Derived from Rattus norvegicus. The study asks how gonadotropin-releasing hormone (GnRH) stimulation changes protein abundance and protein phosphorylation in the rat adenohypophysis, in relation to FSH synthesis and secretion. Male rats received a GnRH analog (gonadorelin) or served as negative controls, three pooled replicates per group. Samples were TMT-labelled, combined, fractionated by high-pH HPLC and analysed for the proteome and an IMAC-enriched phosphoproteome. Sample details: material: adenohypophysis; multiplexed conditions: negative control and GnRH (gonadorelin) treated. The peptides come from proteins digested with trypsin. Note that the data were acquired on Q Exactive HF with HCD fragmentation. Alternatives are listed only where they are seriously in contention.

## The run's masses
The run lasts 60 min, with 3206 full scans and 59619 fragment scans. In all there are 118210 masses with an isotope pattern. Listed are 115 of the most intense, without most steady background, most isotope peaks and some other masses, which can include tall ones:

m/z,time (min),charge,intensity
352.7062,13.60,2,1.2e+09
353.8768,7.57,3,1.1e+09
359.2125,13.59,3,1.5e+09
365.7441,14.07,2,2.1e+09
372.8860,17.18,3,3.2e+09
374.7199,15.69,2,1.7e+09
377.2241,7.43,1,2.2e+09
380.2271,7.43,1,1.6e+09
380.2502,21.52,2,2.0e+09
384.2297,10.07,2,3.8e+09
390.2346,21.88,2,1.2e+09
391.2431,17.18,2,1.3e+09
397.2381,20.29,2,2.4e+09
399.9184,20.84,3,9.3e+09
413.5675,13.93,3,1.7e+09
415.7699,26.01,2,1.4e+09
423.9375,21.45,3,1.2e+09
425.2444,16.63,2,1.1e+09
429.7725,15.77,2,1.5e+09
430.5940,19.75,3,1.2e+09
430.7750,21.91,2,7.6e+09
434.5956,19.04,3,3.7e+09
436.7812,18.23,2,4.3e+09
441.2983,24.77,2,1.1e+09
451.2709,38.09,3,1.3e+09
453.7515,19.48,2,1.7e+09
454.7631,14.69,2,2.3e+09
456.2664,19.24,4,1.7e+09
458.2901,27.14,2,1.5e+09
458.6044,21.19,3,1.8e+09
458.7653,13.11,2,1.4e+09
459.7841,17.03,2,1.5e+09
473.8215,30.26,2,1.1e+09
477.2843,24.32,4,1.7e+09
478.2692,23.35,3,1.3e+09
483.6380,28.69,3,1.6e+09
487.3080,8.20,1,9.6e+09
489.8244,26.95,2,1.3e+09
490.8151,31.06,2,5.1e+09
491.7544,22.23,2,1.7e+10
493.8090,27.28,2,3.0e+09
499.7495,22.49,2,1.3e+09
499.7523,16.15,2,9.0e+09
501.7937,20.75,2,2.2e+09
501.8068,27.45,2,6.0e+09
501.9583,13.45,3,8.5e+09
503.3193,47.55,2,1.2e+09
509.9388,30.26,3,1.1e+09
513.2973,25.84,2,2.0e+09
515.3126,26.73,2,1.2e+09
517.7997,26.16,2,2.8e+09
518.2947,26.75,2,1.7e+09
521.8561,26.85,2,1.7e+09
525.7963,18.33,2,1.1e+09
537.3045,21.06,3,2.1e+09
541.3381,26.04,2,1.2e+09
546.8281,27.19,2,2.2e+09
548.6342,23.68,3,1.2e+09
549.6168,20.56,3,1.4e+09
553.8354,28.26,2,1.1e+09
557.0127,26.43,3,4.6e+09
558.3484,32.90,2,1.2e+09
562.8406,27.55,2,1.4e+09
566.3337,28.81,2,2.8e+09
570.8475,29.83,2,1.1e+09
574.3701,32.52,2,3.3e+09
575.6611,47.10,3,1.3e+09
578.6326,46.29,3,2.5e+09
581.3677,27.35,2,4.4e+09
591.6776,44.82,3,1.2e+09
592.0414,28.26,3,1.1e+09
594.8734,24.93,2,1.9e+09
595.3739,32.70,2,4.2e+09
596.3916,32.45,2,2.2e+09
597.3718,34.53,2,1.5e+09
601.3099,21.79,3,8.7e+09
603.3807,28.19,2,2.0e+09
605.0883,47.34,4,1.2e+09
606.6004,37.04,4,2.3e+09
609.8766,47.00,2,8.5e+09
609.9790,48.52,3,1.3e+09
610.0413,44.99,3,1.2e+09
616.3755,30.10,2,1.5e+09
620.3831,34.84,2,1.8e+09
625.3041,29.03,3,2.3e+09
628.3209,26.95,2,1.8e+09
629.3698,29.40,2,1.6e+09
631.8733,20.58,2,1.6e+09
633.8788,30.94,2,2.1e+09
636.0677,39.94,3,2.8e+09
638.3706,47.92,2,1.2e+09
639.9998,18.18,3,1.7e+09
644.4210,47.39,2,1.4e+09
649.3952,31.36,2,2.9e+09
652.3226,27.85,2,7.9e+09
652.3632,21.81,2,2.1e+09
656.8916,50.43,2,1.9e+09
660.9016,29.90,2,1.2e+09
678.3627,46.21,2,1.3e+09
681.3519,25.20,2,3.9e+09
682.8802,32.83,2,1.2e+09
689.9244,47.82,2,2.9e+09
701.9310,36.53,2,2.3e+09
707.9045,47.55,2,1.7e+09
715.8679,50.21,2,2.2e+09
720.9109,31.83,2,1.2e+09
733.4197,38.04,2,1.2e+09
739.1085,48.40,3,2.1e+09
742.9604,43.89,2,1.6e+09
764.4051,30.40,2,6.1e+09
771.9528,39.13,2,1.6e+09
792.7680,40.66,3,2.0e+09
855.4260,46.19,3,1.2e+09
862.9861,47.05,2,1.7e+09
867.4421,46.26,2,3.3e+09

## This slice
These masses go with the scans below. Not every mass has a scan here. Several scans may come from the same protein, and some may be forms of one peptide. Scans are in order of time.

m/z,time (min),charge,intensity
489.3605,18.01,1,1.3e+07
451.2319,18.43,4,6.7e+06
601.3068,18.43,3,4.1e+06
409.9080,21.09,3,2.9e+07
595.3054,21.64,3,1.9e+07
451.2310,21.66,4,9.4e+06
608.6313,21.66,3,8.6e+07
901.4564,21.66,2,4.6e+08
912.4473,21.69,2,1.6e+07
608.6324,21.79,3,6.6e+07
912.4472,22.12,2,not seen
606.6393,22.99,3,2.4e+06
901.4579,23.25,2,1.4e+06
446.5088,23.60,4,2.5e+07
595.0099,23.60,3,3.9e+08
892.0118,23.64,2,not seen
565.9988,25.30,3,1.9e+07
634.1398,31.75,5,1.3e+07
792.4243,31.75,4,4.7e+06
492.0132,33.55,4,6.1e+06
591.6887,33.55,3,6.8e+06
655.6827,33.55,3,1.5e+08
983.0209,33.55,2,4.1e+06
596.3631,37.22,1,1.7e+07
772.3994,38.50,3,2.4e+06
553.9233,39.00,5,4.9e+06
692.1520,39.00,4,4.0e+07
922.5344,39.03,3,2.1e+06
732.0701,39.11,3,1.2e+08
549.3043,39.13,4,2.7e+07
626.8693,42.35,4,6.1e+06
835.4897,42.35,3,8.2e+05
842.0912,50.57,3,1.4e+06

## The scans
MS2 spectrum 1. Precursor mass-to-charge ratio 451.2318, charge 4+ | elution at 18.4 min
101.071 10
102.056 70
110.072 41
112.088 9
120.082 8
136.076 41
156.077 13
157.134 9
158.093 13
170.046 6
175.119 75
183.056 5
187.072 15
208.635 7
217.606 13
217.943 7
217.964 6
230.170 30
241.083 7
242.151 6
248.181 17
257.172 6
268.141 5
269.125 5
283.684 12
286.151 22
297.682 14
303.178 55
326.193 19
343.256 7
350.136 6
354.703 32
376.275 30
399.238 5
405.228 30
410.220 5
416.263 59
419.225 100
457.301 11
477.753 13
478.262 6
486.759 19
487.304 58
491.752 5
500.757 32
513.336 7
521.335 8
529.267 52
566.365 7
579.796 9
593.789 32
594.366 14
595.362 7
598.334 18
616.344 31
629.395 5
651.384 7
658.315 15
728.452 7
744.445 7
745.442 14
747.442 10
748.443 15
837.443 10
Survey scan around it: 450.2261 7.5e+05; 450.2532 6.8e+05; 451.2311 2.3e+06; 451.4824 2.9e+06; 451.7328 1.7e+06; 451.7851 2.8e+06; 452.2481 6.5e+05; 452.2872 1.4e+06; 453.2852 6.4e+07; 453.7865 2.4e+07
Marked peaks:
y1 +R: 175.12
y2 +Q: 303.18
y3 +L: 416.26
y3(2+): 208.64
y4 +A: 487.30
y5 +E: 616.34
b1 +[TMT6plex]-I: 343.26
b3 +GG: 457.30
b4(2+) +H: 297.68
b5 +G: 651.38
b5(2+): 326.19
b6(2+) +G: 354.70
b7 +E: 837.44
b7(2+): 419.23
b8(2+) +Y: 500.76
b9(2+) +G: 529.27
b10(2+) +E: 593.79
b11(2+) +E: 658.32
y1-NH3: 158.09
y2-NH3: 286.15
y3-NH3: 399.24
y5-H2O: 598.33
b7-H2O(2+): 410.22
b8-H2O(2+): 491.75
int. GE: 187.07
int. LQ: 242.15
int. GEY: 350.14
imm. Q: 101.07
imm. E: 102.06
imm. H: 110.07
imm. R-NH3: 112.09
imm. Y: 136.08
cleaved tag: 230.17
Possible identities: {"[TMT6plex]-IGGHGGEYGEEALQR": "confident, 99%"}
Source protein: Hemoglobin subunit alpha-1/2 (Hba1, P01946) (or a close relative)

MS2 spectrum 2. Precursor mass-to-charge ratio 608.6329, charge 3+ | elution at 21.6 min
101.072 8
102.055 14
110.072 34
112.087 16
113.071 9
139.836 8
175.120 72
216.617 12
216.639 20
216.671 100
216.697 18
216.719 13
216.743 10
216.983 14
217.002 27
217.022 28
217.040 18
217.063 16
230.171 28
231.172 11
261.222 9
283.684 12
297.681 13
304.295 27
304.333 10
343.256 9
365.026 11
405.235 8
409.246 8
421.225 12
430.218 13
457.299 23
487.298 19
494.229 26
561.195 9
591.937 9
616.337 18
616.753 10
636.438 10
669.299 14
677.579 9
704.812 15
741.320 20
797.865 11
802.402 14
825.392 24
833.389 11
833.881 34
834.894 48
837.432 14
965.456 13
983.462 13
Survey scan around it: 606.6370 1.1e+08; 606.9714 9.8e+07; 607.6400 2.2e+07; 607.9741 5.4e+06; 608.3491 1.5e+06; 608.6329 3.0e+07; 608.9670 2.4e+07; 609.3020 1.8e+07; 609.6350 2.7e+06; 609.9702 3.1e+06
Compared with scan 1, the neutral mass is about 21.98 Da heavier. Recurring here: that scan's b1, b3, b4(2+), y1, y4 and y5. Shifted by that mass, divided by the ion's charge: scan 1's b7(2+) to 430.22, b11(2+) to 669.30.
Marked peaks:
y1 +R: 175.12
y4 +ALQ: 487.30
y5 +E: 616.34
y7 +GE: 802.40
y8 +Y: 965.46
y14(2+): 741.32
b1 +[TMT6plex]-I: 343.26
b3 +GG: 457.30
b4(2+) +H: 297.68
b7(2+) +GGE[Cation:Na]: 430.22
b11(2+): 669.30
b12(2+) +A: 704.81
b14(2+) +LQ: 825.39
imm. Q: 101.07
imm. E: 102.06
imm. H: 110.07
imm. R-NH3: 112.09
cleaved tag: 230.17
Possible identities: {"[TMT6plex]-IGGHGGEYGEEALQR with a sodium ion in place of a proton (+21.982 Da) (unlocalised)": "fairly confident, 90%"}
Source protein: Hemoglobin subunit alpha-1/2 (Hba1, P01946) (or a close relative)

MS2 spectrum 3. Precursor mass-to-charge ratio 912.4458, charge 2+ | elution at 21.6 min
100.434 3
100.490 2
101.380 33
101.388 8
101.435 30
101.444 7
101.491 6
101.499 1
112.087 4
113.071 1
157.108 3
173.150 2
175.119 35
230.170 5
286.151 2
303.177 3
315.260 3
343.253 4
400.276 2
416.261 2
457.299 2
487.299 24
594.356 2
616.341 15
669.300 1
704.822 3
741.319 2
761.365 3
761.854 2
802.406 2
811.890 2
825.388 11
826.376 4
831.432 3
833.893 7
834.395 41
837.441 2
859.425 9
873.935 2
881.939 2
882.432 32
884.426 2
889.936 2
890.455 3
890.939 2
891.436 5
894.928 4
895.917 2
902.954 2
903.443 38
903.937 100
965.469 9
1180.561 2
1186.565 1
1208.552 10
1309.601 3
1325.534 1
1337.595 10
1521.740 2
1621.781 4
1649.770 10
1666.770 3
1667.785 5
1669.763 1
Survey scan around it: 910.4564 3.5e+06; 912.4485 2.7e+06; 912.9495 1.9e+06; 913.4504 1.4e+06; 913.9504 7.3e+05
Same neutral mass as scan 2, at another charge and at about the same time. The peaks in common include scan 2's b12(2+), b14(2+), y1, y4, y5, y7, y8 and y14(2+).
Marked peaks:
y1 +R: 175.12
y2 +Q: 303.18
y3 +L: 416.26
y4 +A: 487.30
y5 +E: 616.34
y7 +GE: 802.41
y8 +Y: 965.47
y14(2+): 741.32
b1 +[TMT6plex]-I: 343.25
b2 +G: 400.28
b3 +G: 457.30
b4 +H: 594.36
b7 +GGE[Cation:Na]: 859.43
b10 +YGE: 1208.55
b11 +E: 1337.60
b11(2+): 669.30
b12(2+) +A: 704.82
b13(2+) +L: 761.37
b14 +Q: 1649.77
b14(2+): 825.39
y1-H2O: 157.11
y2-NH3: 286.15
a1: 315.26
a7: 831.43
a10: 1180.56
a11: 1309.60
a14: 1621.78
prec-H2O(2+): 903.44
prec-NH3(2+): 903.94
imm. R-NH3: 112.09
cleaved tag: 230.17
Possible identities: {"[TMT6plex]-IGGHGGEYGEEALQR, carrying a sodium ion in place of a proton (+21.982 Da) at an undetermined site": "fairly confident, 90%"}
Source protein: Hemoglobin subunit alpha-1/2 (Hba1, P01946) (or a close relative)

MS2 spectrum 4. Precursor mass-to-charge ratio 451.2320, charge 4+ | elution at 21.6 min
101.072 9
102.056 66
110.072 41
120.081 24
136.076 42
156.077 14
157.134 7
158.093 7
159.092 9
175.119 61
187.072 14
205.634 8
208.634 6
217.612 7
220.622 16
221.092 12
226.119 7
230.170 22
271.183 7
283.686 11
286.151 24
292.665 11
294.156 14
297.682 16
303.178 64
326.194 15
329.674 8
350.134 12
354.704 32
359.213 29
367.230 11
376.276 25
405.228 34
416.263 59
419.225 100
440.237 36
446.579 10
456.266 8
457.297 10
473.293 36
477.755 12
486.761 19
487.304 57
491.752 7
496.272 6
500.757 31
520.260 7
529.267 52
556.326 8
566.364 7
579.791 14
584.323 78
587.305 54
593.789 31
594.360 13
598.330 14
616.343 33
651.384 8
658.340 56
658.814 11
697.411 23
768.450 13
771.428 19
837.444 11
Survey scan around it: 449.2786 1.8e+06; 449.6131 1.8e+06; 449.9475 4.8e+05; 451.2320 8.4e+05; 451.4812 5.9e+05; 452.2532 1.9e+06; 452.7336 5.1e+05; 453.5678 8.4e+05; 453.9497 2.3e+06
Same precursor as scan 1, but 3 min later. The peaks in common include scan 1's b9(2+), b10(2+), y1, y2, y3, y3(2+), y4 and y5.
Marked peaks:
y1 +R: 175.12
y2 +Q: 303.18
y3 +L: 416.26
y3(2+): 208.63
y4 +A: 487.30
y5 +E: 616.34
b3 +[TMT6plex]-IGG: 457.30
b4 +H: 594.36
b4(2+): 297.68
b5 +G: 651.38
b5(2+): 326.19
b6(2+) +G: 354.70
b7 +E: 837.44
b7(2+): 419.23
b8(2+) +Y: 500.76
b9(2+) +G: 529.27
b10(2+) +E: 593.79
y1-NH3: 158.09
y2-NH3: 286.15
y5-H2O: 598.33
b8-H2O(2+): 491.75
b9-H2O(2+): 520.26
a4: 566.36
int. GE: 187.07
int. YG: 221.09
int. GEY: 350.13
imm. Q: 101.07
imm. E: 102.06
imm. H: 110.07
imm. Y: 136.08
cleaved tag: 230.17
Possible identities: {"[TMT6plex]-IGGHGGEYGEEALQR": "confident, 99%"}
Source protein: Hemoglobin subunit alpha-1/2 (Hba1, P01946) (or a close relative)

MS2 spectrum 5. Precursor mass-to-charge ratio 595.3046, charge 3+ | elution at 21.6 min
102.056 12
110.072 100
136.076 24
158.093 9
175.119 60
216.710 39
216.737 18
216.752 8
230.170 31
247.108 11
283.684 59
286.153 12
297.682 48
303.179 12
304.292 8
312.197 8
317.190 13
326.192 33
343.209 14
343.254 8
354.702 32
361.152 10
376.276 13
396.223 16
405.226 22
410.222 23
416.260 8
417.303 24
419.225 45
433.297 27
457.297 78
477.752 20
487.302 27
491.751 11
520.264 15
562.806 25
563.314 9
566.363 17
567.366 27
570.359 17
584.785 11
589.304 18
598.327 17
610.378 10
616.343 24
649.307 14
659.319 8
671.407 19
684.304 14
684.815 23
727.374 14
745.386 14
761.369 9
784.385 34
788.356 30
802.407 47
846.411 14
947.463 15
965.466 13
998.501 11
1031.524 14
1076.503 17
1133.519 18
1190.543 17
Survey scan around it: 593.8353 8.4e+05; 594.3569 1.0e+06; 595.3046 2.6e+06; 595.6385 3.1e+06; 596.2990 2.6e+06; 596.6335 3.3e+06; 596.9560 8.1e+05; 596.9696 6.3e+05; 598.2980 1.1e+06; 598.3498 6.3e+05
Against scan 1, the neutral mass is about 18.01 Da lighter. Recurring here: scan 1's b4(2+), b5(2+), b6(2+), y1, y2, y3, y4 and y5. Shifted by that mass, divided by the ion's charge: that scan's b7(2+) to 410.22, b8(2+) to 491.75, b9(2+) to 520.26, b10(2+) to 584.79, b11(2+) to 649.31.
Marked peaks:
y1 +R: 175.12
y2 +Q: 303.18
y3 +L: 416.26
y4 +A: 487.30
y5 +E: 616.34
y6 +E: 745.39
y7 +G: 802.41
y8 +Y: 965.47
y9 +E[Dehydrated]: 1076.50
y10 +G: 1133.52
y11 +G: 1190.54
b1 +[TMT6plex]-I: 343.25
b3 +GG: 457.30
b4(2+) +H: 297.68
b5(2+) +G: 326.19
b6(2+) +G: 354.70
b7(2+) +E[Dehydrated]: 410.22
b8(2+) +Y: 491.75
b9(2+) +G: 520.26
b10(2+) +E: 584.79
b11(2+) +E: 649.31
b12(2+) +A: 684.82
y1-NH3: 158.09
y2-NH3: 286.15
y5-H2O: 598.33
y6-H2O: 727.37
y7-H2O: 784.39
y8-H2O: 947.46
y13-NH3(2+): 684.30
b5-H2O(2+): 317.19
prec-H2O(3+): 589.30
imm. E: 102.06
imm. H: 110.07
imm. Y: 136.08
cleaved tag: 230.17
Possible identities: {"[TMT6plex]-IGGHGGE[Dehydrated]YGEEALQR": "fairly confident, 85%"}
Source protein: Hemoglobin subunit alpha-1/2 (Hba1, P01946) (or a close relative)

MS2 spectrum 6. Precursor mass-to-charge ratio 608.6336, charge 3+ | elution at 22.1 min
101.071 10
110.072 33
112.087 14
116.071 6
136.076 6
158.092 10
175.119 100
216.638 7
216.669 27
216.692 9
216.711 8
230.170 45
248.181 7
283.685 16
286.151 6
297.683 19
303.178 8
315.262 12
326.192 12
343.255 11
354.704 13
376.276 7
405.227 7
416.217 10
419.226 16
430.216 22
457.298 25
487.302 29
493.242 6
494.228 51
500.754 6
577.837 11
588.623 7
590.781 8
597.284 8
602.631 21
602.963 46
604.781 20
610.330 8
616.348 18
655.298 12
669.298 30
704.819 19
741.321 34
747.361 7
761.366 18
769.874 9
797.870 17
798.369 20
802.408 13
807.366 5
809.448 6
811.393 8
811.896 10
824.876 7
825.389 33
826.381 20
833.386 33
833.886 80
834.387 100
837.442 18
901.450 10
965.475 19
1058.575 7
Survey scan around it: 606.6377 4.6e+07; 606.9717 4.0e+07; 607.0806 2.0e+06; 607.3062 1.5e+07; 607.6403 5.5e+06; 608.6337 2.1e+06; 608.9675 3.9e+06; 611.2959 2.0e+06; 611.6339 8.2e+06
Same neutral mass as scan 3, at another charge and at about the same time. A modification may sit on another residue here, which would move the fragments between the two sites. The peaks in common include that scan's b12(2+), b13(2+), b14(2+), y1, y2, y4, y5 and y14(2+).
Marked peaks:
y1 +R: 175.12
y2 +Q: 303.18
y4 +AL: 487.30
y5 +E: 616.35
y8(2+) +YGE[Cation:Na]: 494.23
y14(2+): 741.32
b1 +[TMT6plex]-I: 343.26
b3 +GG: 457.30
b4(2+) +H: 297.68
b5(2+) +G: 326.19
b6(2+) +G: 354.70
b7 +E: 837.44
b7(2+): 419.23
b8(2+) +Y: 500.75
b10(2+) +GE[Cation:Na]: 604.78
b11(2+) +E: 669.30
b12(2+) +A: 704.82
b13(2+) +L: 761.37
b14(2+) +Q: 825.39
y1-NH3: 158.09
y2-NH3: 286.15
y7-NH3: 807.37
a1: 315.26
a7: 809.45
prec-H2O(3+): 602.63
prec-NH3(3+): 602.96
imm. Q: 101.07
imm. H: 110.07
imm. R-NH3: 112.09
imm. Y: 136.08
cleaved tag: 230.17
Possible identities: {"[TMT6plex]-IGGHGGEYGEEALQR and a sodium ion in place of a proton (+21.982 Da), position not fixed by the fragments": "fairly confident, 90%"}
Source protein: Hemoglobin subunit alpha-1/2 (Hba1, P01946) (or a close relative)

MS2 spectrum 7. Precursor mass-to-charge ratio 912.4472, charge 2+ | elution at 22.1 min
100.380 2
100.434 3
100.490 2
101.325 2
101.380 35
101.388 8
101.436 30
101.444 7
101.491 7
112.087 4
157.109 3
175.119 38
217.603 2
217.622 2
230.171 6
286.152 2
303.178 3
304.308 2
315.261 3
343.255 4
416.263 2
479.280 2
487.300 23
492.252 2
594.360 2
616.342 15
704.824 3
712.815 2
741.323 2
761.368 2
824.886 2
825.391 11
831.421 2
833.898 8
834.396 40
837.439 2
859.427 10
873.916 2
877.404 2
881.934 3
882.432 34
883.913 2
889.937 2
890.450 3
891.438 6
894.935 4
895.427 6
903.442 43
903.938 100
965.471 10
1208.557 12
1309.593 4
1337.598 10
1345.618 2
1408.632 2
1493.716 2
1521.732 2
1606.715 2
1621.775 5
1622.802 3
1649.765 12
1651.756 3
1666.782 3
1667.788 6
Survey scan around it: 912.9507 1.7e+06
Same neutral mass as scan 6, in a different charge state and at about the same time. A modification may sit on another residue here, which would move the fragments between the two sites. The peaks in common include scan 6's b12(2+), b13(2+), b14(2+), y1, y2, y4, y5 and y14(2+).
Marked peaks:
y1 +R: 175.12
y2 +Q: 303.18
y3 +L: 416.26
y4 +A: 487.30
y5 +E: 616.34
y8 +YGE: 965.47
y13(2+): 712.82
y14(2+) +G: 741.32
b1 +[TMT6plex]-I: 343.26
b4 +GGH: 594.36
b7 +GGE[Cation:Na]: 859.43
b10 +YGE: 1208.56
b11 +E: 1337.60
b12 +A: 1408.63
b12(2+): 704.82
b13 +L: 1521.73
b13(2+): 761.37
b14 +Q: 1649.77
b14(2+): 825.39
y1-H2O: 157.11
y2-NH3: 286.15
a1: 315.26
a13: 1493.72
a14: 1621.78
prec-H2O(2+): 903.44
prec-NH3(2+): 903.94
imm. R-NH3: 112.09
cleaved tag: 230.17
Possible identities: {"[TMT6plex]-IGGHGGEYGEEALQR plus a sodium ion in place of a proton (+21.982 Da), site not determined": "fairly confident, 90%"}
Source protein: Hemoglobin subunit alpha-1/2 (Hba1, P01946) (or a close relative)

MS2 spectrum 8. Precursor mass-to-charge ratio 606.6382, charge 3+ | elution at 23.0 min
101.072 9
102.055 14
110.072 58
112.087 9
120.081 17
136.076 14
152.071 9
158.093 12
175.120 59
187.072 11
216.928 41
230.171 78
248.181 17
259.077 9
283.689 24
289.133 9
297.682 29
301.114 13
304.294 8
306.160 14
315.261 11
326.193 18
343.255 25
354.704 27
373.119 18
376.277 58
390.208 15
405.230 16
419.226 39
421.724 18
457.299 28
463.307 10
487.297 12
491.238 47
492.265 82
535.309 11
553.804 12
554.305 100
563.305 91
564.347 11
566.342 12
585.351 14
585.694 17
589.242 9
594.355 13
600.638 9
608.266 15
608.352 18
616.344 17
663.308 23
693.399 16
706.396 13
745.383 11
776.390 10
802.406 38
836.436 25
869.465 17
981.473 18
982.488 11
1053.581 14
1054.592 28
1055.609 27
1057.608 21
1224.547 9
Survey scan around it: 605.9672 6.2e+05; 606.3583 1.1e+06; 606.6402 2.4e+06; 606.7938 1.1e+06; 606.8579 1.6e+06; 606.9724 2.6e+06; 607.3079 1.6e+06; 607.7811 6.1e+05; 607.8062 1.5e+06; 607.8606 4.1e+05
Marked peaks: nothing assigned
Possible identities: no confident match

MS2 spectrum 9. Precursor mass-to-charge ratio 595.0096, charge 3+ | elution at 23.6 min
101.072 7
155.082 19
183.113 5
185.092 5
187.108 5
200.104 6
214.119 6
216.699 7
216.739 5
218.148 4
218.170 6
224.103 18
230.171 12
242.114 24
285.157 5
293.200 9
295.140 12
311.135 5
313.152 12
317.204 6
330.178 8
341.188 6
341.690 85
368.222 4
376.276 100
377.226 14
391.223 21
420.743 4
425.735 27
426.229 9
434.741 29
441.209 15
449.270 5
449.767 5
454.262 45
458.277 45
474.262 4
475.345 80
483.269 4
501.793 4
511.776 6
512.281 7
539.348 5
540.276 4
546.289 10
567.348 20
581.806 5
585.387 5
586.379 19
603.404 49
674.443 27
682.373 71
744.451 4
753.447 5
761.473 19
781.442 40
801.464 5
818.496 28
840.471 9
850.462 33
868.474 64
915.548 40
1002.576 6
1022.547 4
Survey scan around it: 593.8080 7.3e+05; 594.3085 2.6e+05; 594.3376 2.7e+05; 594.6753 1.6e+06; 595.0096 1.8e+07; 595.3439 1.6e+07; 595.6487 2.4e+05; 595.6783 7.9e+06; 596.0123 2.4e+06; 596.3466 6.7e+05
Marked peaks:
y1 +K[TMT6plex]: 376.28
y2 +V: 475.35
y3 +Q: 603.40
y4 +A: 674.44
y5 +S: 761.47
y6 +G: 818.50
y7 +P: 915.55
y7(2+): 458.28
y8 +S: 1002.58
y8(2+): 501.79
b1 +[TMT6plex]-S: 317.20
b2 +H: 454.26
b3 +I: 567.35
b4 +D: 682.37
b4(2+): 341.69
b5 +V: 781.44
b5(2+): 391.22
b6 +S: 868.47
b6(2+): 434.74
b7(2+) +P: 483.27
b8 +G: 1022.55
b8(2+): 511.78
y3-NH3: 586.38
y5-NH3: 744.45
y6-NH3: 801.46
y7-H2O(2+): 449.27
y7-NH3(2+): 449.77
b6-H2O: 850.46
b6-H2O(2+): 425.74
b7-H2O(2+): 474.26
b9-H2O(2+): 546.29
b10-H2O(2+): 581.81
a3: 539.35
a5: 753.45
int. PG: 155.08
int. SP: 185.09
int. VS: 187.11
int. AQ: 200.10
int. SPG-H2O: 224.10
int. SPG: 242.11
int. PGSA: 313.15
int. PGSAQ: 441.21
int. PGSAQV: 540.28
imm. Q: 101.07
cleaved tag: 230.17
b8(2+) 13C: 512.28
Possible identities: {"[TMT6plex]-SHIDVSPGSAQVK[TMT6plex]": "confident, 99%"}
Source protein: Hemoglobin subunit alpha-1/2 (Hba1, P01946) (or a close relative)

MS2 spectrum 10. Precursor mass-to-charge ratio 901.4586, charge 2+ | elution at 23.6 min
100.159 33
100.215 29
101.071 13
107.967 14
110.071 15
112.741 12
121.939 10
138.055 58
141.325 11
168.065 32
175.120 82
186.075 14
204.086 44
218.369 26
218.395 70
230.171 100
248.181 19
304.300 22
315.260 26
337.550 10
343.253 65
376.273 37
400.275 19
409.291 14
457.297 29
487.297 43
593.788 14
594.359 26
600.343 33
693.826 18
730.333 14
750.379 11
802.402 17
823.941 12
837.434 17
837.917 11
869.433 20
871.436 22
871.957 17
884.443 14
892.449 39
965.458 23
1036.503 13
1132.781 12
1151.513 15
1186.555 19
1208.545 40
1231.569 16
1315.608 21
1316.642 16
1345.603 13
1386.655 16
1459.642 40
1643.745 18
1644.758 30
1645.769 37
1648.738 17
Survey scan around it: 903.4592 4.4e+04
Same neutral mass as scan 4, at another charge, but 2 min later. Recurring here: that scan's b3, b4, b7, b10(2+), y1 and y4.
Marked peaks:
y1 +R: 175.12
y4 +ALQ: 487.30
y7 +GEE: 802.40
y8 +Y: 965.46
y10 +GE: 1151.51
y11 +G: 1208.55
y12 +H: 1345.60
y14 +GG: 1459.64
y14(2+): 730.33
b1 +[TMT6plex]-I: 343.25
b2 +G: 400.28
b3 +G: 457.30
b4 +H: 594.36
b7 +GGE: 837.43
b10 +YGE: 1186.56
b10(2+): 593.79
b11 +E: 1315.61
b12 +A: 1386.66
b12(2+): 693.83
b13(2+) +L: 750.38
a1: 315.26
prec-H2O(2+): 892.45
imm. Q: 101.07
imm. H: 110.07
cleaved tag: 230.17
Possible identities: {"[TMT6plex]-IGGHGGEYGEEALQR": "confident, 99%"}
Source protein: Hemoglobin subunit alpha-1/2 (Hba1, P01946) (or a close relative)

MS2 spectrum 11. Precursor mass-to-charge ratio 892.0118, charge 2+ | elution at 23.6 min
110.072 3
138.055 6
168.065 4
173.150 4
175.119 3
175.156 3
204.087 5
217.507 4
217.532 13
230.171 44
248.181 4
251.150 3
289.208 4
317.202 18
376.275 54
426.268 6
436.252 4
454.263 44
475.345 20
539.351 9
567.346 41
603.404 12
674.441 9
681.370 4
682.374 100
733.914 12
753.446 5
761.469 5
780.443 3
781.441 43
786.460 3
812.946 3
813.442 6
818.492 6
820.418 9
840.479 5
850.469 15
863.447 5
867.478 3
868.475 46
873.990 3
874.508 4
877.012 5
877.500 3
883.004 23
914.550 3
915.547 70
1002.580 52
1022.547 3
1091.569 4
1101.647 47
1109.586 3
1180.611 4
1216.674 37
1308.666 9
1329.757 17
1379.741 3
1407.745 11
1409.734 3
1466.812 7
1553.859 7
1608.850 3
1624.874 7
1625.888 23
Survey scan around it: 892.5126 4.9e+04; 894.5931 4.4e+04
Same neutral mass as scan 9, in a different charge state and at about the same time. Shared peaks include that scan's y1, y2, y3, y4, y5, y6, y7 and y8.
Marked peaks:
y1 +K[TMT6plex]: 376.28
y2 +V: 475.35
y3 +Q: 603.40
y4 +A: 674.44
y5 +S: 761.47
y6 +G: 818.49
y7 +P: 915.55
y8 +S: 1002.58
y9 +V: 1101.65
y10 +D: 1216.67
y11 +I: 1329.76
y12 +H: 1466.81
y12(2+): 733.91
b1 +[TMT6plex]-S: 317.20
b2 +H: 454.26
b3 +I: 567.35
b4 +D: 682.37
b5 +V: 781.44
b6 +S: 868.48
b8 +PG: 1022.55
b9 +S: 1109.59
b10 +A: 1180.61
b11 +Q: 1308.67
b12 +V: 1407.75
b2-H2O: 436.25
b6-H2O: 850.47
b9-H2O: 1091.57
a1: 289.21
a2: 426.27
a3: 539.35
a5: 753.45
a6: 840.48
a12: 1379.74
prec-H2O(2+): 883.00
int. HI: 251.15
imm. H: 110.07
cleaved tag: 230.17
Possible identities: {"[TMT6plex]-SHIDVSPGSAQVK[TMT6plex]": "confident, 99%"}
Source protein: Hemoglobin subunit alpha-1/2 (Hba1, P01946) (or a close relative)

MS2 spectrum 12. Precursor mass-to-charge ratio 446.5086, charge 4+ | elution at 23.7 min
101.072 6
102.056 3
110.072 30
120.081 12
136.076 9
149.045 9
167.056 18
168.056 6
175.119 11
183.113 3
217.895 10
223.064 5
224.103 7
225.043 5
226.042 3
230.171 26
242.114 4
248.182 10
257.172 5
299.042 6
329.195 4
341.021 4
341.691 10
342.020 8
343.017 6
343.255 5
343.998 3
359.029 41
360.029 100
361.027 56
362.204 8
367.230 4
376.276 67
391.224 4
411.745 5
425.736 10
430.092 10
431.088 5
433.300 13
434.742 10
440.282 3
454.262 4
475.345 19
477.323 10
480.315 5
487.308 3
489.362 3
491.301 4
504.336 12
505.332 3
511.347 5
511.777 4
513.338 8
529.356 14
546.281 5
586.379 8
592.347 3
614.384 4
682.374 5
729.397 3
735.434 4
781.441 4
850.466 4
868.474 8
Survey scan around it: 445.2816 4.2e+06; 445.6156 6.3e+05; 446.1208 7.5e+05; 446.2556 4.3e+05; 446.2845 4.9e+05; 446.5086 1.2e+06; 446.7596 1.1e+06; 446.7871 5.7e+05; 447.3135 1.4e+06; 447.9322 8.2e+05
Same neutral mass as scan 9, at another charge and at about the same time. Shared peaks include that scan's b4(2+), b5, b5(2+), b6, b6(2+), b8(2+), y1 and y2.
Marked peaks:
y1 +K[TMT6plex]: 376.28
y2 +V: 475.35
b2 +[TMT6plex]-SH: 454.26
b4 +ID: 682.37
b4(2+): 341.69
b5 +V: 781.44
b5(2+): 391.22
b6 +S: 868.47
b6(2+): 434.74
b8(2+) +PG: 511.78
y3-NH3: 586.38
b6-H2O: 850.47
b6-H2O(2+): 425.74
int. SPG-H2O: 224.10
int. SPG: 242.11
imm. Q: 101.07
imm. H: 110.07
cleaved tag: 230.17
Possible identities: {"[TMT6plex]-SHIDVSPGSAQVK[TMT6plex]": "confident, 98%"}
Source protein: Hemoglobin subunit alpha-1/2 (Hba1, P01946) (or a close relative)

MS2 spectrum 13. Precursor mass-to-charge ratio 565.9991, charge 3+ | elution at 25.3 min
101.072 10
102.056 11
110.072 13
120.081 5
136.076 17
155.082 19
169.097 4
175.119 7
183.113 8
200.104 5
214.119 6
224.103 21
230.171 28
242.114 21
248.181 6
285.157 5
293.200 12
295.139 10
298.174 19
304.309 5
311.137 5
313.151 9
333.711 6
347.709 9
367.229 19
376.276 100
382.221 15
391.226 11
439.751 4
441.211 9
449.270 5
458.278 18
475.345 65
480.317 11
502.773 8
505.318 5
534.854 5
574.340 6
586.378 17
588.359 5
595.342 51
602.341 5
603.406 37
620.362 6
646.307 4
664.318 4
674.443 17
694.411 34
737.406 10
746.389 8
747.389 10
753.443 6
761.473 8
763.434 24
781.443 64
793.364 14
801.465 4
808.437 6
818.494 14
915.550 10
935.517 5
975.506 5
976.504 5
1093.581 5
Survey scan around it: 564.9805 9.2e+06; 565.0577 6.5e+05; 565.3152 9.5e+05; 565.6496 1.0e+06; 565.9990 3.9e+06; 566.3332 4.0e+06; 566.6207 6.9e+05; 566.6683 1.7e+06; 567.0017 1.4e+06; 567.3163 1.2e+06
Relative to scan 12, this peptide measures about 87.03 Da lighter. Recurring here: scan 12's y1 and y2. Shifted by that mass, divided by the ion's charge: that scan's b2 to 367.23 (b1 here), b4 to 595.34 (b3 here), b4(2+) to 298.17 (b3(2+) here), b5 to 694.41 (b4 here), b5(2+) to 347.71 (b4(2+) here).
Marked peaks:
y1 +K[TMT6plex]: 376.28
y2 +V: 475.35
y3 +Q: 603.41
y4 +A: 674.44
y5 +S: 761.47
y6 +G: 818.49
y7 +P: 915.55
y7(2+): 458.28
b1 +[TMT6plex]-H: 367.23
b2 +I: 480.32
b3 +D: 595.34
b3(2+): 298.17
b4 +V: 694.41
b4(2+): 347.71
b5 +S: 781.44
b5(2+): 391.23
b6(2+) +P: 439.75
b7 +G: 935.52
b9 +SA: 1093.58
y3-NH3: 586.38
y6-NH3: 801.47
y7-H2O(2+): 449.27
b5-H2O: 763.43
b5-H2O(2+): 382.22
b8-H2O(2+): 502.77
a5: 753.44
int. PG: 155.08
int. AQ: 200.10
int. SPG-H2O: 224.10
int. SPG: 242.11
int. PGSA: 313.15
int. PGSAQ: 441.21
imm. Q: 101.07
imm. H: 110.07
cleaved tag: 230.17
Possible identities: {"[TMT6plex]-HIDVSPGSAQVK[TMT6plex]": "confident, 99%"}
Source protein: Hemoglobin subunit alpha-1/2 (Hba1, P01946) (or a close relative)

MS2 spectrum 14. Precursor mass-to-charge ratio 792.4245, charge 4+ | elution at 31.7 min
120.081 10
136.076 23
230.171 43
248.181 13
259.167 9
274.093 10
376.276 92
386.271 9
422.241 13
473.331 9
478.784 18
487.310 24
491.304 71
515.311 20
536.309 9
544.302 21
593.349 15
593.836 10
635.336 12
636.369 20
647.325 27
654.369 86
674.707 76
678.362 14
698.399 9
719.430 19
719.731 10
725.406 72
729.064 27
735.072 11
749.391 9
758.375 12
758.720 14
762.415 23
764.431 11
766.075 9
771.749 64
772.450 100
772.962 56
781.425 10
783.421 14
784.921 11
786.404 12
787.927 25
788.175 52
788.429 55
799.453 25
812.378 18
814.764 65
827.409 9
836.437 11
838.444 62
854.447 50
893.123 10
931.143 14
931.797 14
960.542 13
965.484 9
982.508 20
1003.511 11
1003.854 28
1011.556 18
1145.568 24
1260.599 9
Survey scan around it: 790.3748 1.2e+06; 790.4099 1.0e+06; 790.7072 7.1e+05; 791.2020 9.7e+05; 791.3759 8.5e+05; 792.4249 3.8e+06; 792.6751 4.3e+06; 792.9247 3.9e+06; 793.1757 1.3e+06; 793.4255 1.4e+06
Marked peaks:
y1 +K[TMT6plex]: 376.28
y2 +D: 491.30
y3 +Y: 654.37
y4 +A: 725.41
y5 +E: 854.45
y6 +Q: 982.51
y7 +Y: 1145.57
y8 +D: 1260.60
y11(2+) +PHE: 812.38
b1 +[TMT6plex]-R: 386.27
b5(2+): 422.24
b6(2+) +I: 478.78
b7(2+) +M: 544.30
b8(2+) +V: 593.84
b9(3+) +K[TMT6plex]: 515.31
b11(3+) +PH: 593.35
b12(3+) +E: 636.37
b13(2+) +D: 1011.56
b13(3+): 674.71
b14(3+) +Y: 729.06
b15(3+) +Q: 771.75
b16(3+) +E: 814.76
b17(3+) +A: 838.44
b19(3+) +YD: 931.14
y5-H2O: 836.44
y6-NH3: 965.48
prec-H2O(4+): 787.93
prec-NH3(4+): 788.18
imm. Y: 136.08
cleaved tag: 230.17
prec-NH3(4+) 13C: 788.43
Possible identities: {"[TMT6plex]-RPTC[Carbamidomethyl]VIMVK[TMT6plex]PHEDYQEAYDK[TMT6plex]": "confident, 99%"}
Source protein: H/ACA ribonucleoprotein complex subunit 2 (Nhp2, A6HE60)

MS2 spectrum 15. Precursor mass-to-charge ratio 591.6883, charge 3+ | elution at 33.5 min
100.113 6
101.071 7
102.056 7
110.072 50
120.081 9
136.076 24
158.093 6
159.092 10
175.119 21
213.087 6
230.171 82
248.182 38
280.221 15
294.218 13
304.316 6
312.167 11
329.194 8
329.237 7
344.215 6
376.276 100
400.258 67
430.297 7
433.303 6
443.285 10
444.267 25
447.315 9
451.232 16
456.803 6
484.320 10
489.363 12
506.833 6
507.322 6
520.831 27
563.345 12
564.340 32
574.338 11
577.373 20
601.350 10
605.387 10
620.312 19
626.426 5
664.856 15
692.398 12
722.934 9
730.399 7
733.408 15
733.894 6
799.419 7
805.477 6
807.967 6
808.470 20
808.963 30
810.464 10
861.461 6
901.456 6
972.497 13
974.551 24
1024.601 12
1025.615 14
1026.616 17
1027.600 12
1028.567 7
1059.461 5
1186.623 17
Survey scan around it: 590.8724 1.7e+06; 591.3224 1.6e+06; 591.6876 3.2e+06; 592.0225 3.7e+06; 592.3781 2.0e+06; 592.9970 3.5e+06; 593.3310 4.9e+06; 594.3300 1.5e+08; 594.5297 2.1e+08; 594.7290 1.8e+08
Marked peaks:
y1 +R: 175.12
y3 +PG: 329.19
y5 +YQ: 620.31
y6 +I: 733.41
y7 +Q: 861.46
y8 +L: 974.55
y10 +PD: 1186.62
b1(2+) +[TMT6plex]-K[TMT6plex]: 294.22
b3(2+) +PD: 400.26
b4(2+) +L: 456.80
b5(2+) +Q: 520.83
b6(2+) +I: 577.37
b8(2+) +YQ: 722.93
y1-NH3: 158.09
y3-NH3: 312.17
imm. Q: 101.07
imm. Y: 136.08
cleaved tag: 230.17
Possible identities: {"[TMT6plex]-K[TMT6plex]PDLQIYQPGR": "confident, 99%"}
Source protein: Telomerase-binding protein EST1A (Smg6, A6HGP2)

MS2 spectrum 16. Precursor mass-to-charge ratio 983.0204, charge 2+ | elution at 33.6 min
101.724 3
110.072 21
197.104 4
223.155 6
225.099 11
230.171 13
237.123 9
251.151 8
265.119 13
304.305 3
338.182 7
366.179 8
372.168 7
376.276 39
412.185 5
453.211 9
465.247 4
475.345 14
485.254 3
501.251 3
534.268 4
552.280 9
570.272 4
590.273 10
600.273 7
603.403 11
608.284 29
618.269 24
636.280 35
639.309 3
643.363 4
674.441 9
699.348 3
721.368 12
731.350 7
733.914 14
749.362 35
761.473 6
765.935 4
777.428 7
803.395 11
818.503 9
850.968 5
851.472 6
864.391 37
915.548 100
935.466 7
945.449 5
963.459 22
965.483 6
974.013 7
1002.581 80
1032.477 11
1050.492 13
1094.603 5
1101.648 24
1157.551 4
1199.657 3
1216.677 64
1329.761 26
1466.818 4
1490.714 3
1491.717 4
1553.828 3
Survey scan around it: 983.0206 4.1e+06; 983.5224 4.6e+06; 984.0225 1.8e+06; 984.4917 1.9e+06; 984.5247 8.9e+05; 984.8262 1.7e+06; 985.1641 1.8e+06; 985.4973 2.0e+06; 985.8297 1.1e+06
Relative to scan 11, this peptide measures about 182.02 Da heavier. The peaks in common include scan 11's y5, y7, y8, y9, y10, y11, y12 and y12(2+). Moved by the same mass: scan 11's b2 to 636.28 (b5 here), b3 to 749.36 (b6 here), b4 to 864.39 (b7 here), b5 to 963.46 (b8 here), b6 to 1050.49 (b9 here).
Marked peaks:
y1 +K[TMT6plex]: 376.28
y2 +V: 475.35
y3 +Q: 603.40
y4 +A: 674.44
y5 +S: 761.47
y7 +PG: 915.55
y8 +S: 1002.58
y9 +V: 1101.65
y10 +D: 1216.68
y11 +I: 1329.76
y12 +H: 1466.82
y12(2+): 733.91
y13(2+) +S: 777.43
y14(2+) +F: 850.97
b2 +TY: 265.12
b3 +F: 412.19
b5 +SH: 636.28
b6 +I: 749.36
b7 +D: 864.39
b8 +V: 963.46
b9 +S: 1050.49
y10-NH3: 1199.66
b5-H2O: 618.27
b6-H2O: 731.35
b8-H2O: 945.45
b9-H2O: 1032.48
a2: 237.12
a5: 608.28
a6: 721.37
a8: 935.47
prec-H2O(2+): 974.01
int. SH-CO: 197.10
int. HI-CO: 223.16
int. SH: 225.10
int. HI: 251.15
int. SHI: 338.18
int. HID: 366.18
int. FSH: 372.17
int. SHID: 453.21
int. HIDV: 465.25
int. FSHI: 485.25
imm. H: 110.07
cleaved tag: 230.17
y14(2+) 13C: 851.47
Possible identities: {"TYFSHIDVSPGSAQVK[TMT6plex]": "confident, 99%"}
Source protein: Hemoglobin subunit alpha-1/2 (Hba1, P01946) (or a close relative)

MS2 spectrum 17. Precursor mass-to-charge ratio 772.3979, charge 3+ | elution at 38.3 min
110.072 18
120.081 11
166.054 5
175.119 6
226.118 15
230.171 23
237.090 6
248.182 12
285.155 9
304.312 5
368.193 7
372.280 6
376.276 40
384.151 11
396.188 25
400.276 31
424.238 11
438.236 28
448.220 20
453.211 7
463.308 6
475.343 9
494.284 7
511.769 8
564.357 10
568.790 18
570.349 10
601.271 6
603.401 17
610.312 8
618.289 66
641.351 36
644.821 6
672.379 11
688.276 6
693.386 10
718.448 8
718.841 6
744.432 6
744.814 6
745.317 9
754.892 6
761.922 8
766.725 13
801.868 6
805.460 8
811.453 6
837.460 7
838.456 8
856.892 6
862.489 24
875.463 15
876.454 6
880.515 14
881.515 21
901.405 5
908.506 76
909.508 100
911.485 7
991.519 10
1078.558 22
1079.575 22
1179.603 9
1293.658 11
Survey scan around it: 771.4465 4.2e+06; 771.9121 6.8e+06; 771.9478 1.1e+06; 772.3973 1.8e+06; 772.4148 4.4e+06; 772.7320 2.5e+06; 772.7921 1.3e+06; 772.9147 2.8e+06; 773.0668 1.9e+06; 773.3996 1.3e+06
Marked peaks:
y1 +K[TMT6plex]: 376.28
y2 +V: 475.34
y3 +Q: 603.40
y5 +SD: 805.46
y6 +G: 862.49
y7 +E: 991.52
y8 +S: 1078.56
y9 +T: 1179.60
y10 +N: 1293.66
b2 +[TMT6plex]-TY: 494.28
b3 +F: 641.35
b5 +PH: 875.46
b5(2+): 438.24
b6(2+) +F: 511.77
b7(2+) +N: 568.79
b13(2+): 856.89
b8-H2O(2+): 610.31
b10-NH3(2+): 718.84
prec-NH3(3+): 766.73
imm. H: 110.07
imm. F: 120.08
cleaved tag: 230.17
Possible identities: {"[TMT6plex]-TYFPHFNTSEGSDQVK[TMT6plex]": "confident, 99%"}
Source protein: a variant or close relative of Hemoglobin subunit alpha-1/2 (Hba1, P01946)

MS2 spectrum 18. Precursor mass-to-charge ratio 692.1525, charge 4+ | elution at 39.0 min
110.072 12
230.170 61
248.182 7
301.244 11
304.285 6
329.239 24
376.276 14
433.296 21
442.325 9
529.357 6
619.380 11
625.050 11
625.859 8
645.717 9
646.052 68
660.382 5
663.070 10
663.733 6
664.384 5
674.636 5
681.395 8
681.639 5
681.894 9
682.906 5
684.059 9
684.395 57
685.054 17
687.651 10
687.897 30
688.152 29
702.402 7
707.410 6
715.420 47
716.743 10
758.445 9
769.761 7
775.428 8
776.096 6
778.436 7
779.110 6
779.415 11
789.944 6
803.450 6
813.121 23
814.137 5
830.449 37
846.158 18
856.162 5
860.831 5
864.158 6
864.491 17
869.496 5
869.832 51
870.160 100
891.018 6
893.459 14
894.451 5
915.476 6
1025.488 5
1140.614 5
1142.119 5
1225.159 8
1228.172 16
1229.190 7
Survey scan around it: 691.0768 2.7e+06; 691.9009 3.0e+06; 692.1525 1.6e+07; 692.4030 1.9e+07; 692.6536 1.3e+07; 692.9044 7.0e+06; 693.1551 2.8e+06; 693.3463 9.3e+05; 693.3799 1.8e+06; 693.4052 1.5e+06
Marked peaks:
y1 +K[TMT6plex]: 376.28
y2 +G: 433.30
y3 +W: 619.38
y4 +C[Carbamidomethyl]: 779.42
y5 +N: 893.46
y6(2+) +K[TMT6plex]: 625.86
y9(2+) +TNI: 789.94
y10(3+) +K[TMT6plex]: 646.05
y11(3+) +D: 684.40
y14(3+) +SAD: 775.43
y15(3+) +L: 813.12
b1 +[TMT6plex]-V: 329.24
b2 +L: 442.33
b3 +S: 529.36
b5 +AD: 715.42
b6 +D: 830.45
b10(2+): 758.45
b11(3+) +K[TMT6plex]: 625.05
b12(3+) +N: 663.07
b14(3+) +C[Carbamidomethyl]W: 778.44
a1: 301.24
prec-H2O(4+): 687.65
prec-NH3(4+): 687.90
cleaved tag: 230.17
prec-NH3(4+) 13C: 688.15
Possible identities: {"[TMT6plex]-VLSADDK[TMT6plex]TNIK[TMT6plex]NC[Carbamidomethyl]WGK[TMT6plex]": "confident, 99%"}
Source protein: Hemoglobin subunit alpha-1/2 (Hba1, P01946) (or a close relative)

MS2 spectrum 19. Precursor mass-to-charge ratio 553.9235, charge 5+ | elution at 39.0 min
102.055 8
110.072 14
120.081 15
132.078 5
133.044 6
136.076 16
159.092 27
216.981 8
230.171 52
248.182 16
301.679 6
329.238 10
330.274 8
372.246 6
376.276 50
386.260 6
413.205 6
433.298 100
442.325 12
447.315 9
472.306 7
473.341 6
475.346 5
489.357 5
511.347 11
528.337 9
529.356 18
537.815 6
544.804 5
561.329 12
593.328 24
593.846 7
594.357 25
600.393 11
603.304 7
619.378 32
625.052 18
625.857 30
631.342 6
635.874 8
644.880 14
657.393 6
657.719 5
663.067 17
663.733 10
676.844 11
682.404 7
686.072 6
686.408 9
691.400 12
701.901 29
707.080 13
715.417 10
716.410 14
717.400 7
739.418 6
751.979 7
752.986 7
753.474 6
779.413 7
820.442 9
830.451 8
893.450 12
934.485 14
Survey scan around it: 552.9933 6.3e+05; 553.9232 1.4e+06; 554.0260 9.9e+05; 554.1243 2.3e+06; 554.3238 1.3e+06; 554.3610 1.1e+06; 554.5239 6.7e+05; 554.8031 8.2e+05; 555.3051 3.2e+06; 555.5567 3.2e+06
Same neutral mass as scan 18, in a different charge state and at about the same time. Recurring here: scan 18's b11(3+), b12(3+), y1, y2, y3, y4, y5 and y6(2+).
Marked peaks:
y1 +K[TMT6plex]: 376.28
y2 +G: 433.30
y3 +W: 619.38
y4 +C[Carbamidomethyl]: 779.41
y5 +N: 893.45
y6(2+) +K[TMT6plex]: 625.86
y7(2+) +I: 682.40
y8(2+) +N: 739.42
b1 +[TMT6plex]-V: 329.24
b2 +L: 442.33
b3 +S: 529.36
b4 +A: 600.39
b5 +D: 715.42
b6 +D: 830.45
b7(2+) +K[TMT6plex]: 594.36
b8(2+) +T: 644.88
b9(2+) +N: 701.90
b11(3+) +IK[TMT6plex]: 625.05
b12(3+) +N: 663.07
b13(3+) +C[Carbamidomethyl]: 716.41
y3-NH3(2+): 301.68
b3-H2O: 511.35
b8-H2O(2+): 635.87
int. K[TMT6plex]N: 472.31
imm. C(cam): 133.04
imm. W: 159.09
cleaved tag: 230.17
Possible identities: {"[TMT6plex]-VLSADDK[TMT6plex]TNIK[TMT6plex]NC[Carbamidomethyl]WGK[TMT6plex]": "confident, 99%"}
Source protein: Hemoglobin subunit alpha-1/2 (Hba1, P01946) (or a close relative)

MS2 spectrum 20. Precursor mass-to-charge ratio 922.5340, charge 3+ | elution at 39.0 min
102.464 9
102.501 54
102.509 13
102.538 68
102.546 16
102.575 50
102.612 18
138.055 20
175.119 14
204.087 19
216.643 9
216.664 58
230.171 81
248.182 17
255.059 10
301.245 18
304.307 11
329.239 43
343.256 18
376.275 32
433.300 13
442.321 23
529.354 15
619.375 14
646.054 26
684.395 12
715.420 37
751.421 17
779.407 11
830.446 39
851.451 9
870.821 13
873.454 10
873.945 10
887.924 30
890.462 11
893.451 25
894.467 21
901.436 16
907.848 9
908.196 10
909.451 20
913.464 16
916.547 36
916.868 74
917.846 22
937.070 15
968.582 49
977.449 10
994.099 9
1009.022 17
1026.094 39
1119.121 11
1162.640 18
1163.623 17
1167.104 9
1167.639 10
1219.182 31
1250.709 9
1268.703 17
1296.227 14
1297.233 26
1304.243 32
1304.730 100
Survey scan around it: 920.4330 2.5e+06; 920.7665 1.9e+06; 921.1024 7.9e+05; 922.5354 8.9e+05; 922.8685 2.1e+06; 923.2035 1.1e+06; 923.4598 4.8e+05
Same neutral mass as scan 18, at another charge and at about the same time. Recurring here: that scan's b3, b5, b6, y1, y2, y3, y4 and y5.
Marked peaks:
y1 +K[TMT6plex]: 376.28
y2 +G: 433.30
y3 +W: 619.38
y4 +C[Carbamidomethyl]: 779.41
y5 +N: 893.45
y6 +K[TMT6plex]: 1250.71
y10(2+): 968.58
y11(2+) +D: 1026.09
y13(2+) +AD: 1119.12
y14(2+) +S: 1162.64
y15(2+) +L: 1219.18
b1 +[TMT6plex]-V: 329.24
b2 +L: 442.32
b3 +S: 529.35
b5 +AD: 715.42
b6 +D: 830.45
b11(2+): 937.07
b12(2+) +N: 994.10
a1: 301.25
prec-NH3(3+): 916.87
cleaved tag: 230.17
Possible identities: {"[TMT6plex]-VLSADDK[TMT6plex]TNIK[TMT6plex]NC[Carbamidomethyl]WGK[TMT6plex]": "confident, 99%"}
Source protein: Hemoglobin subunit alpha-1/2 (Hba1, P01946) (or a close relative)

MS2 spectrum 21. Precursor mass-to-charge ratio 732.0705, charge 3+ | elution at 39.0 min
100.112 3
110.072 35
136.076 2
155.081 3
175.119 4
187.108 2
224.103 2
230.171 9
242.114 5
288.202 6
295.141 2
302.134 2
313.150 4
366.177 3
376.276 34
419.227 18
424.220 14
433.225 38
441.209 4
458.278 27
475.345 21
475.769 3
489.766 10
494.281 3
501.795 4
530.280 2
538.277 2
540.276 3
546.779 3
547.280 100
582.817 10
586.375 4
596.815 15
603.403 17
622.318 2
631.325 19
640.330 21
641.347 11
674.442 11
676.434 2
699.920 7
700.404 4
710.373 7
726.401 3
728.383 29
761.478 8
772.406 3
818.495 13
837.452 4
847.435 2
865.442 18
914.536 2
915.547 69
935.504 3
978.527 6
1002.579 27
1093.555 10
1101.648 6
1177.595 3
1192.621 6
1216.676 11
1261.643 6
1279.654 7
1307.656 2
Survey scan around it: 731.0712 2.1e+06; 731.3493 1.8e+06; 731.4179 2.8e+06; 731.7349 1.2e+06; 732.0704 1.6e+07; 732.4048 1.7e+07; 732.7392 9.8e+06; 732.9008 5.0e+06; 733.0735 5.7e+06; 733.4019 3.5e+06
Compared with scan 16, this peptide measures about 229.16 Da heavier. Recurring here: scan 16's y2, y3, y4, y5, y7, y8, y9 and y10. Moved by the same mass: that scan's b2 to 494.28, b3 to 641.35, b5 to 865.44, b6 to 978.53, b7 to 1093.56.
Marked peaks:
y1 +K[TMT6plex]: 376.28
y2 +V: 475.35
y3 +Q: 603.40
y4 +A: 674.44
y5 +S: 761.48
y6 +G: 818.50
y7 +P: 915.55
y7(2+): 458.28
y8 +S: 1002.58
y8(2+): 501.80
y9 +V: 1101.65
y10 +D: 1216.68
b2 +[TMT6plex]-TY: 494.28
b3 +F: 641.35
b4 +S: 728.38
b5 +H: 865.44
b5(2+): 433.23
b6 +I: 978.53
b6(2+): 489.77
b7 +D: 1093.56
b7(2+): 547.28
b8 +V: 1192.62
b8(2+): 596.82
b9 +S: 1279.65
b9(2+): 640.33
y3-NH3: 586.38
b4-H2O: 710.37
b5-H2O: 847.44
b5-H2O(2+): 424.22
b7-H2O(2+): 538.28
b9-H2O: 1261.64
b9-H2O(2+): 631.33
a5: 837.45
prec-NH3(3+): 726.40
int. PG: 155.08
int. VS: 187.11
int. SPG-H2O: 224.10
int. SPG: 242.11
int. DVS: 302.13
int. PGSA: 313.15
int. HID: 366.18
int. PGSAQ: 441.21
int. PGSAQV: 540.28
imm. H: 110.07
imm. Y: 136.08
cleaved tag: 230.17
Possible identities: {"[TMT6plex]-TYFSHIDVSPGSAQVK[TMT6plex]": "confident, 99%"}
Source protein: Hemoglobin subunit alpha-1/2 (Hba1, P01946) (or a close relative)

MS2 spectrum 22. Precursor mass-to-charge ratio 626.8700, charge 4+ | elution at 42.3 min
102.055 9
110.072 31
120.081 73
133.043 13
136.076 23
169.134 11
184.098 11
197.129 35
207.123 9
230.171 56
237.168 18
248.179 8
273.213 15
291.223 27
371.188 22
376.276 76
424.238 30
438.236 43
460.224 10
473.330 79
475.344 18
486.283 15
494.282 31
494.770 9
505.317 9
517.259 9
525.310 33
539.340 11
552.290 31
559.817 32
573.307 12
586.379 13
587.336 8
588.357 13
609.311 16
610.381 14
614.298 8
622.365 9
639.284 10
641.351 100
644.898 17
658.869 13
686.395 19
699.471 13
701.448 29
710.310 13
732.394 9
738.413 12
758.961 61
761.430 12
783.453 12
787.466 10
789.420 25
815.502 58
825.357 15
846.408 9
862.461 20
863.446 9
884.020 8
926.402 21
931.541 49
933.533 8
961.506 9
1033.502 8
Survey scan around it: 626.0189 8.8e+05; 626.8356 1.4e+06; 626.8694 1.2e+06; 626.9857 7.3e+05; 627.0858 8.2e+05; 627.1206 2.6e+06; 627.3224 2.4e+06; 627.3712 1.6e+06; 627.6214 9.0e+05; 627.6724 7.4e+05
Marked peaks:
y1 +K[TMT6plex]: 376.28
y2 +V: 475.34
y7: 931.54
y8(2+) +K[TMT6plex]: 644.90
y9(2+) +L: 701.45
y10(2+) +D: 758.96
y11(2+) +L: 815.50
b2 +[TMT6plex]-TY: 494.28
b3 +F: 641.35
b5(2+) +PH: 438.24
b7(2+) +LD: 552.29
b9(2+) +LK[TMT6plex]: 787.47
b9(3+): 525.31
y3-NH3: 586.38
prec-H2O(4+): 622.37
imm. H: 110.07
imm. F: 120.08
imm. Y: 136.08
cleaved tag: 230.17
Possible identities: {"[TMT6plex]-TYFPHLDLK[TMT6plex]PGSSQVK[TMT6plex]": "confident, 99%"}
Source protein: a variant or close relative of Hemoglobin subunit alpha-1/2 (Hba1, P01946)

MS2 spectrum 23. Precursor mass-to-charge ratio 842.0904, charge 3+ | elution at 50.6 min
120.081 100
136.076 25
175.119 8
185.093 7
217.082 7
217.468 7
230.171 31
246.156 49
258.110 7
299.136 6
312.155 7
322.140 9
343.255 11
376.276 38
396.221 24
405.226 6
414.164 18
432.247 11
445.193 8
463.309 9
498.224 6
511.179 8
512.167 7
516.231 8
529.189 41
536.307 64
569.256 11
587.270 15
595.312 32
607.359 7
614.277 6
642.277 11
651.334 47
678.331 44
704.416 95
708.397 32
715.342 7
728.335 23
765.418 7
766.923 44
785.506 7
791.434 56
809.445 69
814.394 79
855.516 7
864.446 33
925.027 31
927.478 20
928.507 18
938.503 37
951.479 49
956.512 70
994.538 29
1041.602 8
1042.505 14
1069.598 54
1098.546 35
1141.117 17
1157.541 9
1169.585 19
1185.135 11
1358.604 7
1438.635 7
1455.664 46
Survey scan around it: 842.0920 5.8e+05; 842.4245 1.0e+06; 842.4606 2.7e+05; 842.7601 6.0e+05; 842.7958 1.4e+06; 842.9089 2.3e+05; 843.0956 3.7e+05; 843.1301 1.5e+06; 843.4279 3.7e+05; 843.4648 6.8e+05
Marked peaks:
y1 +K[TMT6plex]: 376.28
y2 +C[Carbamidomethyl]: 536.31
y3 +D: 651.33
y4 +Y: 814.39
y5 +I: 927.48
y6 +D: 1042.51
y7 +D: 1157.54
y9 +SN: 1358.60
y10 +P: 1455.66
y10(2+): 728.34
b2 +[TMT6plex]-MA: 432.25
b3 +Y: 595.31
b4 +L: 708.40
b5 +T: 809.45
b6 +F: 956.51
b7 +I: 1069.60
y10-NH3: 1438.64
b5-H2O: 791.43
b6-H2O: 938.50
a7: 1041.60
int. PS: 185.09
int. PSN: 299.14
int. PSND: 414.16
int. PSNDD: 529.19
int. PSNDDI: 642.28
imm. F: 120.08
imm. Y: 136.08
cleaved tag: 230.17
Possible identities: {"[TMT6plex]-MAYLTFIPSNDDIYDC[Carbamidomethyl]K[TMT6plex]": "confident, 99%"}
Source protein: Rano class II histocompatibility antigen, B alpha chain (RT1-Ba, P20037)

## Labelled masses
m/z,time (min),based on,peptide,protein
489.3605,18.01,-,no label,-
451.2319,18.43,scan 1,[TMT6plex]-IGGHGGEYGEEALQR,Hba1 (or a close relative)
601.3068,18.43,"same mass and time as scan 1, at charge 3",[TMT6plex]-IGGHGGEYGEEALQR,Hba1 (or a close relative)
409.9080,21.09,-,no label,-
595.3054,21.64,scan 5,[TMT6plex]-IGGHGGE[Dehydrated]YGEEALQR,Hba1 (or a close relative)
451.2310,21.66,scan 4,[TMT6plex]-IGGHGGEYGEEALQR,Hba1 (or a close relative)
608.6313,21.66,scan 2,[TMT6plex]-IGGHGGEYGEEALQR with a sodium ion in place of a proton (+21.982 Da); the site is not settled,Hba1 (or a close relative)
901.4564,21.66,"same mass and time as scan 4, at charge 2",[TMT6plex]-IGGHGGEYGEEALQR,Hba1 (or a close relative)
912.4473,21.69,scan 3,[TMT6plex]-IGGHGGEYGEEALQR + a sodium ion in place of a proton (+21.982 Da) (site open),Hba1 (or a close relative)
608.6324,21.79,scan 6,[TMT6plex]-IGGHGGEYGEEALQR with a sodium ion in place of a proton (+21.982 Da); the site is not settled,Hba1 (or a close relative)
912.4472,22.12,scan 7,"[TMT6plex]-IGGHGGEYGEEALQR plus a sodium ion in place of a proton (+21.982 Da), site not determined",Hba1 (or a close relative)
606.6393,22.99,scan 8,no label,-
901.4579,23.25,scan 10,[TMT6plex]-IGGHGGEYGEEALQR,Hba1 (or a close relative)
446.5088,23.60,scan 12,[TMT6plex]-SHIDVSPGSAQVK[TMT6plex],Hba1 (or a close relative)
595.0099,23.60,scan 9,[TMT6plex]-SHIDVSPGSAQVK[TMT6plex],Hba1 (or a close relative)
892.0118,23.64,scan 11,[TMT6plex]-SHIDVSPGSAQVK[TMT6plex],Hba1 (or a close relative)
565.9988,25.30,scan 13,[TMT6plex]-HIDVSPGSAQVK[TMT6plex],Hba1 (or a close relative)
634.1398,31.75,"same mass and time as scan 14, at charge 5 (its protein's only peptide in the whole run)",[TMT6plex]-RPTC[Carbamidomethyl]VIMVK[TMT6plex]PHEDYQEAYDK[TMT6plex],Nhp2 (rests on one peptide)
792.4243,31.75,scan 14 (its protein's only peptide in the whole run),[TMT6plex]-RPTC[Carbamidomethyl]VIMVK[TMT6plex]PHEDYQEAYDK[TMT6plex],Nhp2 (rests on one peptide)
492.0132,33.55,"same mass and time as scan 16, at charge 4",TYFSHIDVSPGSAQVK[TMT6plex],Hba1 (or a close relative)
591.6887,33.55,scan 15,[TMT6plex]-K[TMT6plex]PDLQIYQPGR,Smg6
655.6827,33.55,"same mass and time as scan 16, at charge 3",TYFSHIDVSPGSAQVK[TMT6plex],Hba1 (or a close relative)
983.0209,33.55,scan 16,TYFSHIDVSPGSAQVK[TMT6plex],Hba1 (or a close relative)
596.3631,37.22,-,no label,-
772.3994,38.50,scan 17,[TMT6plex]-TYFPHFNTSEGSDQVK[TMT6plex],a variant or close relative of Hba1
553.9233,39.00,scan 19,[TMT6plex]-VLSADDK[TMT6plex]TNIK[TMT6plex]NC[Carbamidomethyl]WGK[TMT6plex],Hba1 (or a close relative)
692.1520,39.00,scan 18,[TMT6plex]-VLSADDK[TMT6plex]TNIK[TMT6plex]NC[Carbamidomethyl]WGK[TMT6plex],Hba1 (or a close relative)
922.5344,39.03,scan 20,[TMT6plex]-VLSADDK[TMT6plex]TNIK[TMT6plex]NC[Carbamidomethyl]WGK[TMT6plex],Hba1 (or a close relative)
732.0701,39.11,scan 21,[TMT6plex]-TYFSHIDVSPGSAQVK[TMT6plex],Hba1 (or a close relative)
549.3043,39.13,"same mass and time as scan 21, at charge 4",[TMT6plex]-TYFSHIDVSPGSAQVK[TMT6plex],Hba1 (or a close relative)
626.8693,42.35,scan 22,[TMT6plex]-TYFPHLDLK[TMT6plex]PGSSQVK[TMT6plex],a variant or close relative of Hba1
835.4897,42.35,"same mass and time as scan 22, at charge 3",[TMT6plex]-TYFPHLDLK[TMT6plex]PGSSQVK[TMT6plex],a variant or close relative of Hba1
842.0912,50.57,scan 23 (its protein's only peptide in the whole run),[TMT6plex]-MAYLTFIPSNDDIYDC[Carbamidomethyl]K[TMT6plex],RT1-Ba (rests on one peptide)

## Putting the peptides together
- Scans 1, 2, 3, 4, 5, 6, 7, 9, 10, 11, 12, 13, 16, 17, 18, 19, 20, 21 and 22: 7 peptides of Hemoglobin subunit alpha-1/2 (Hba1, P01946) or of its close relatives.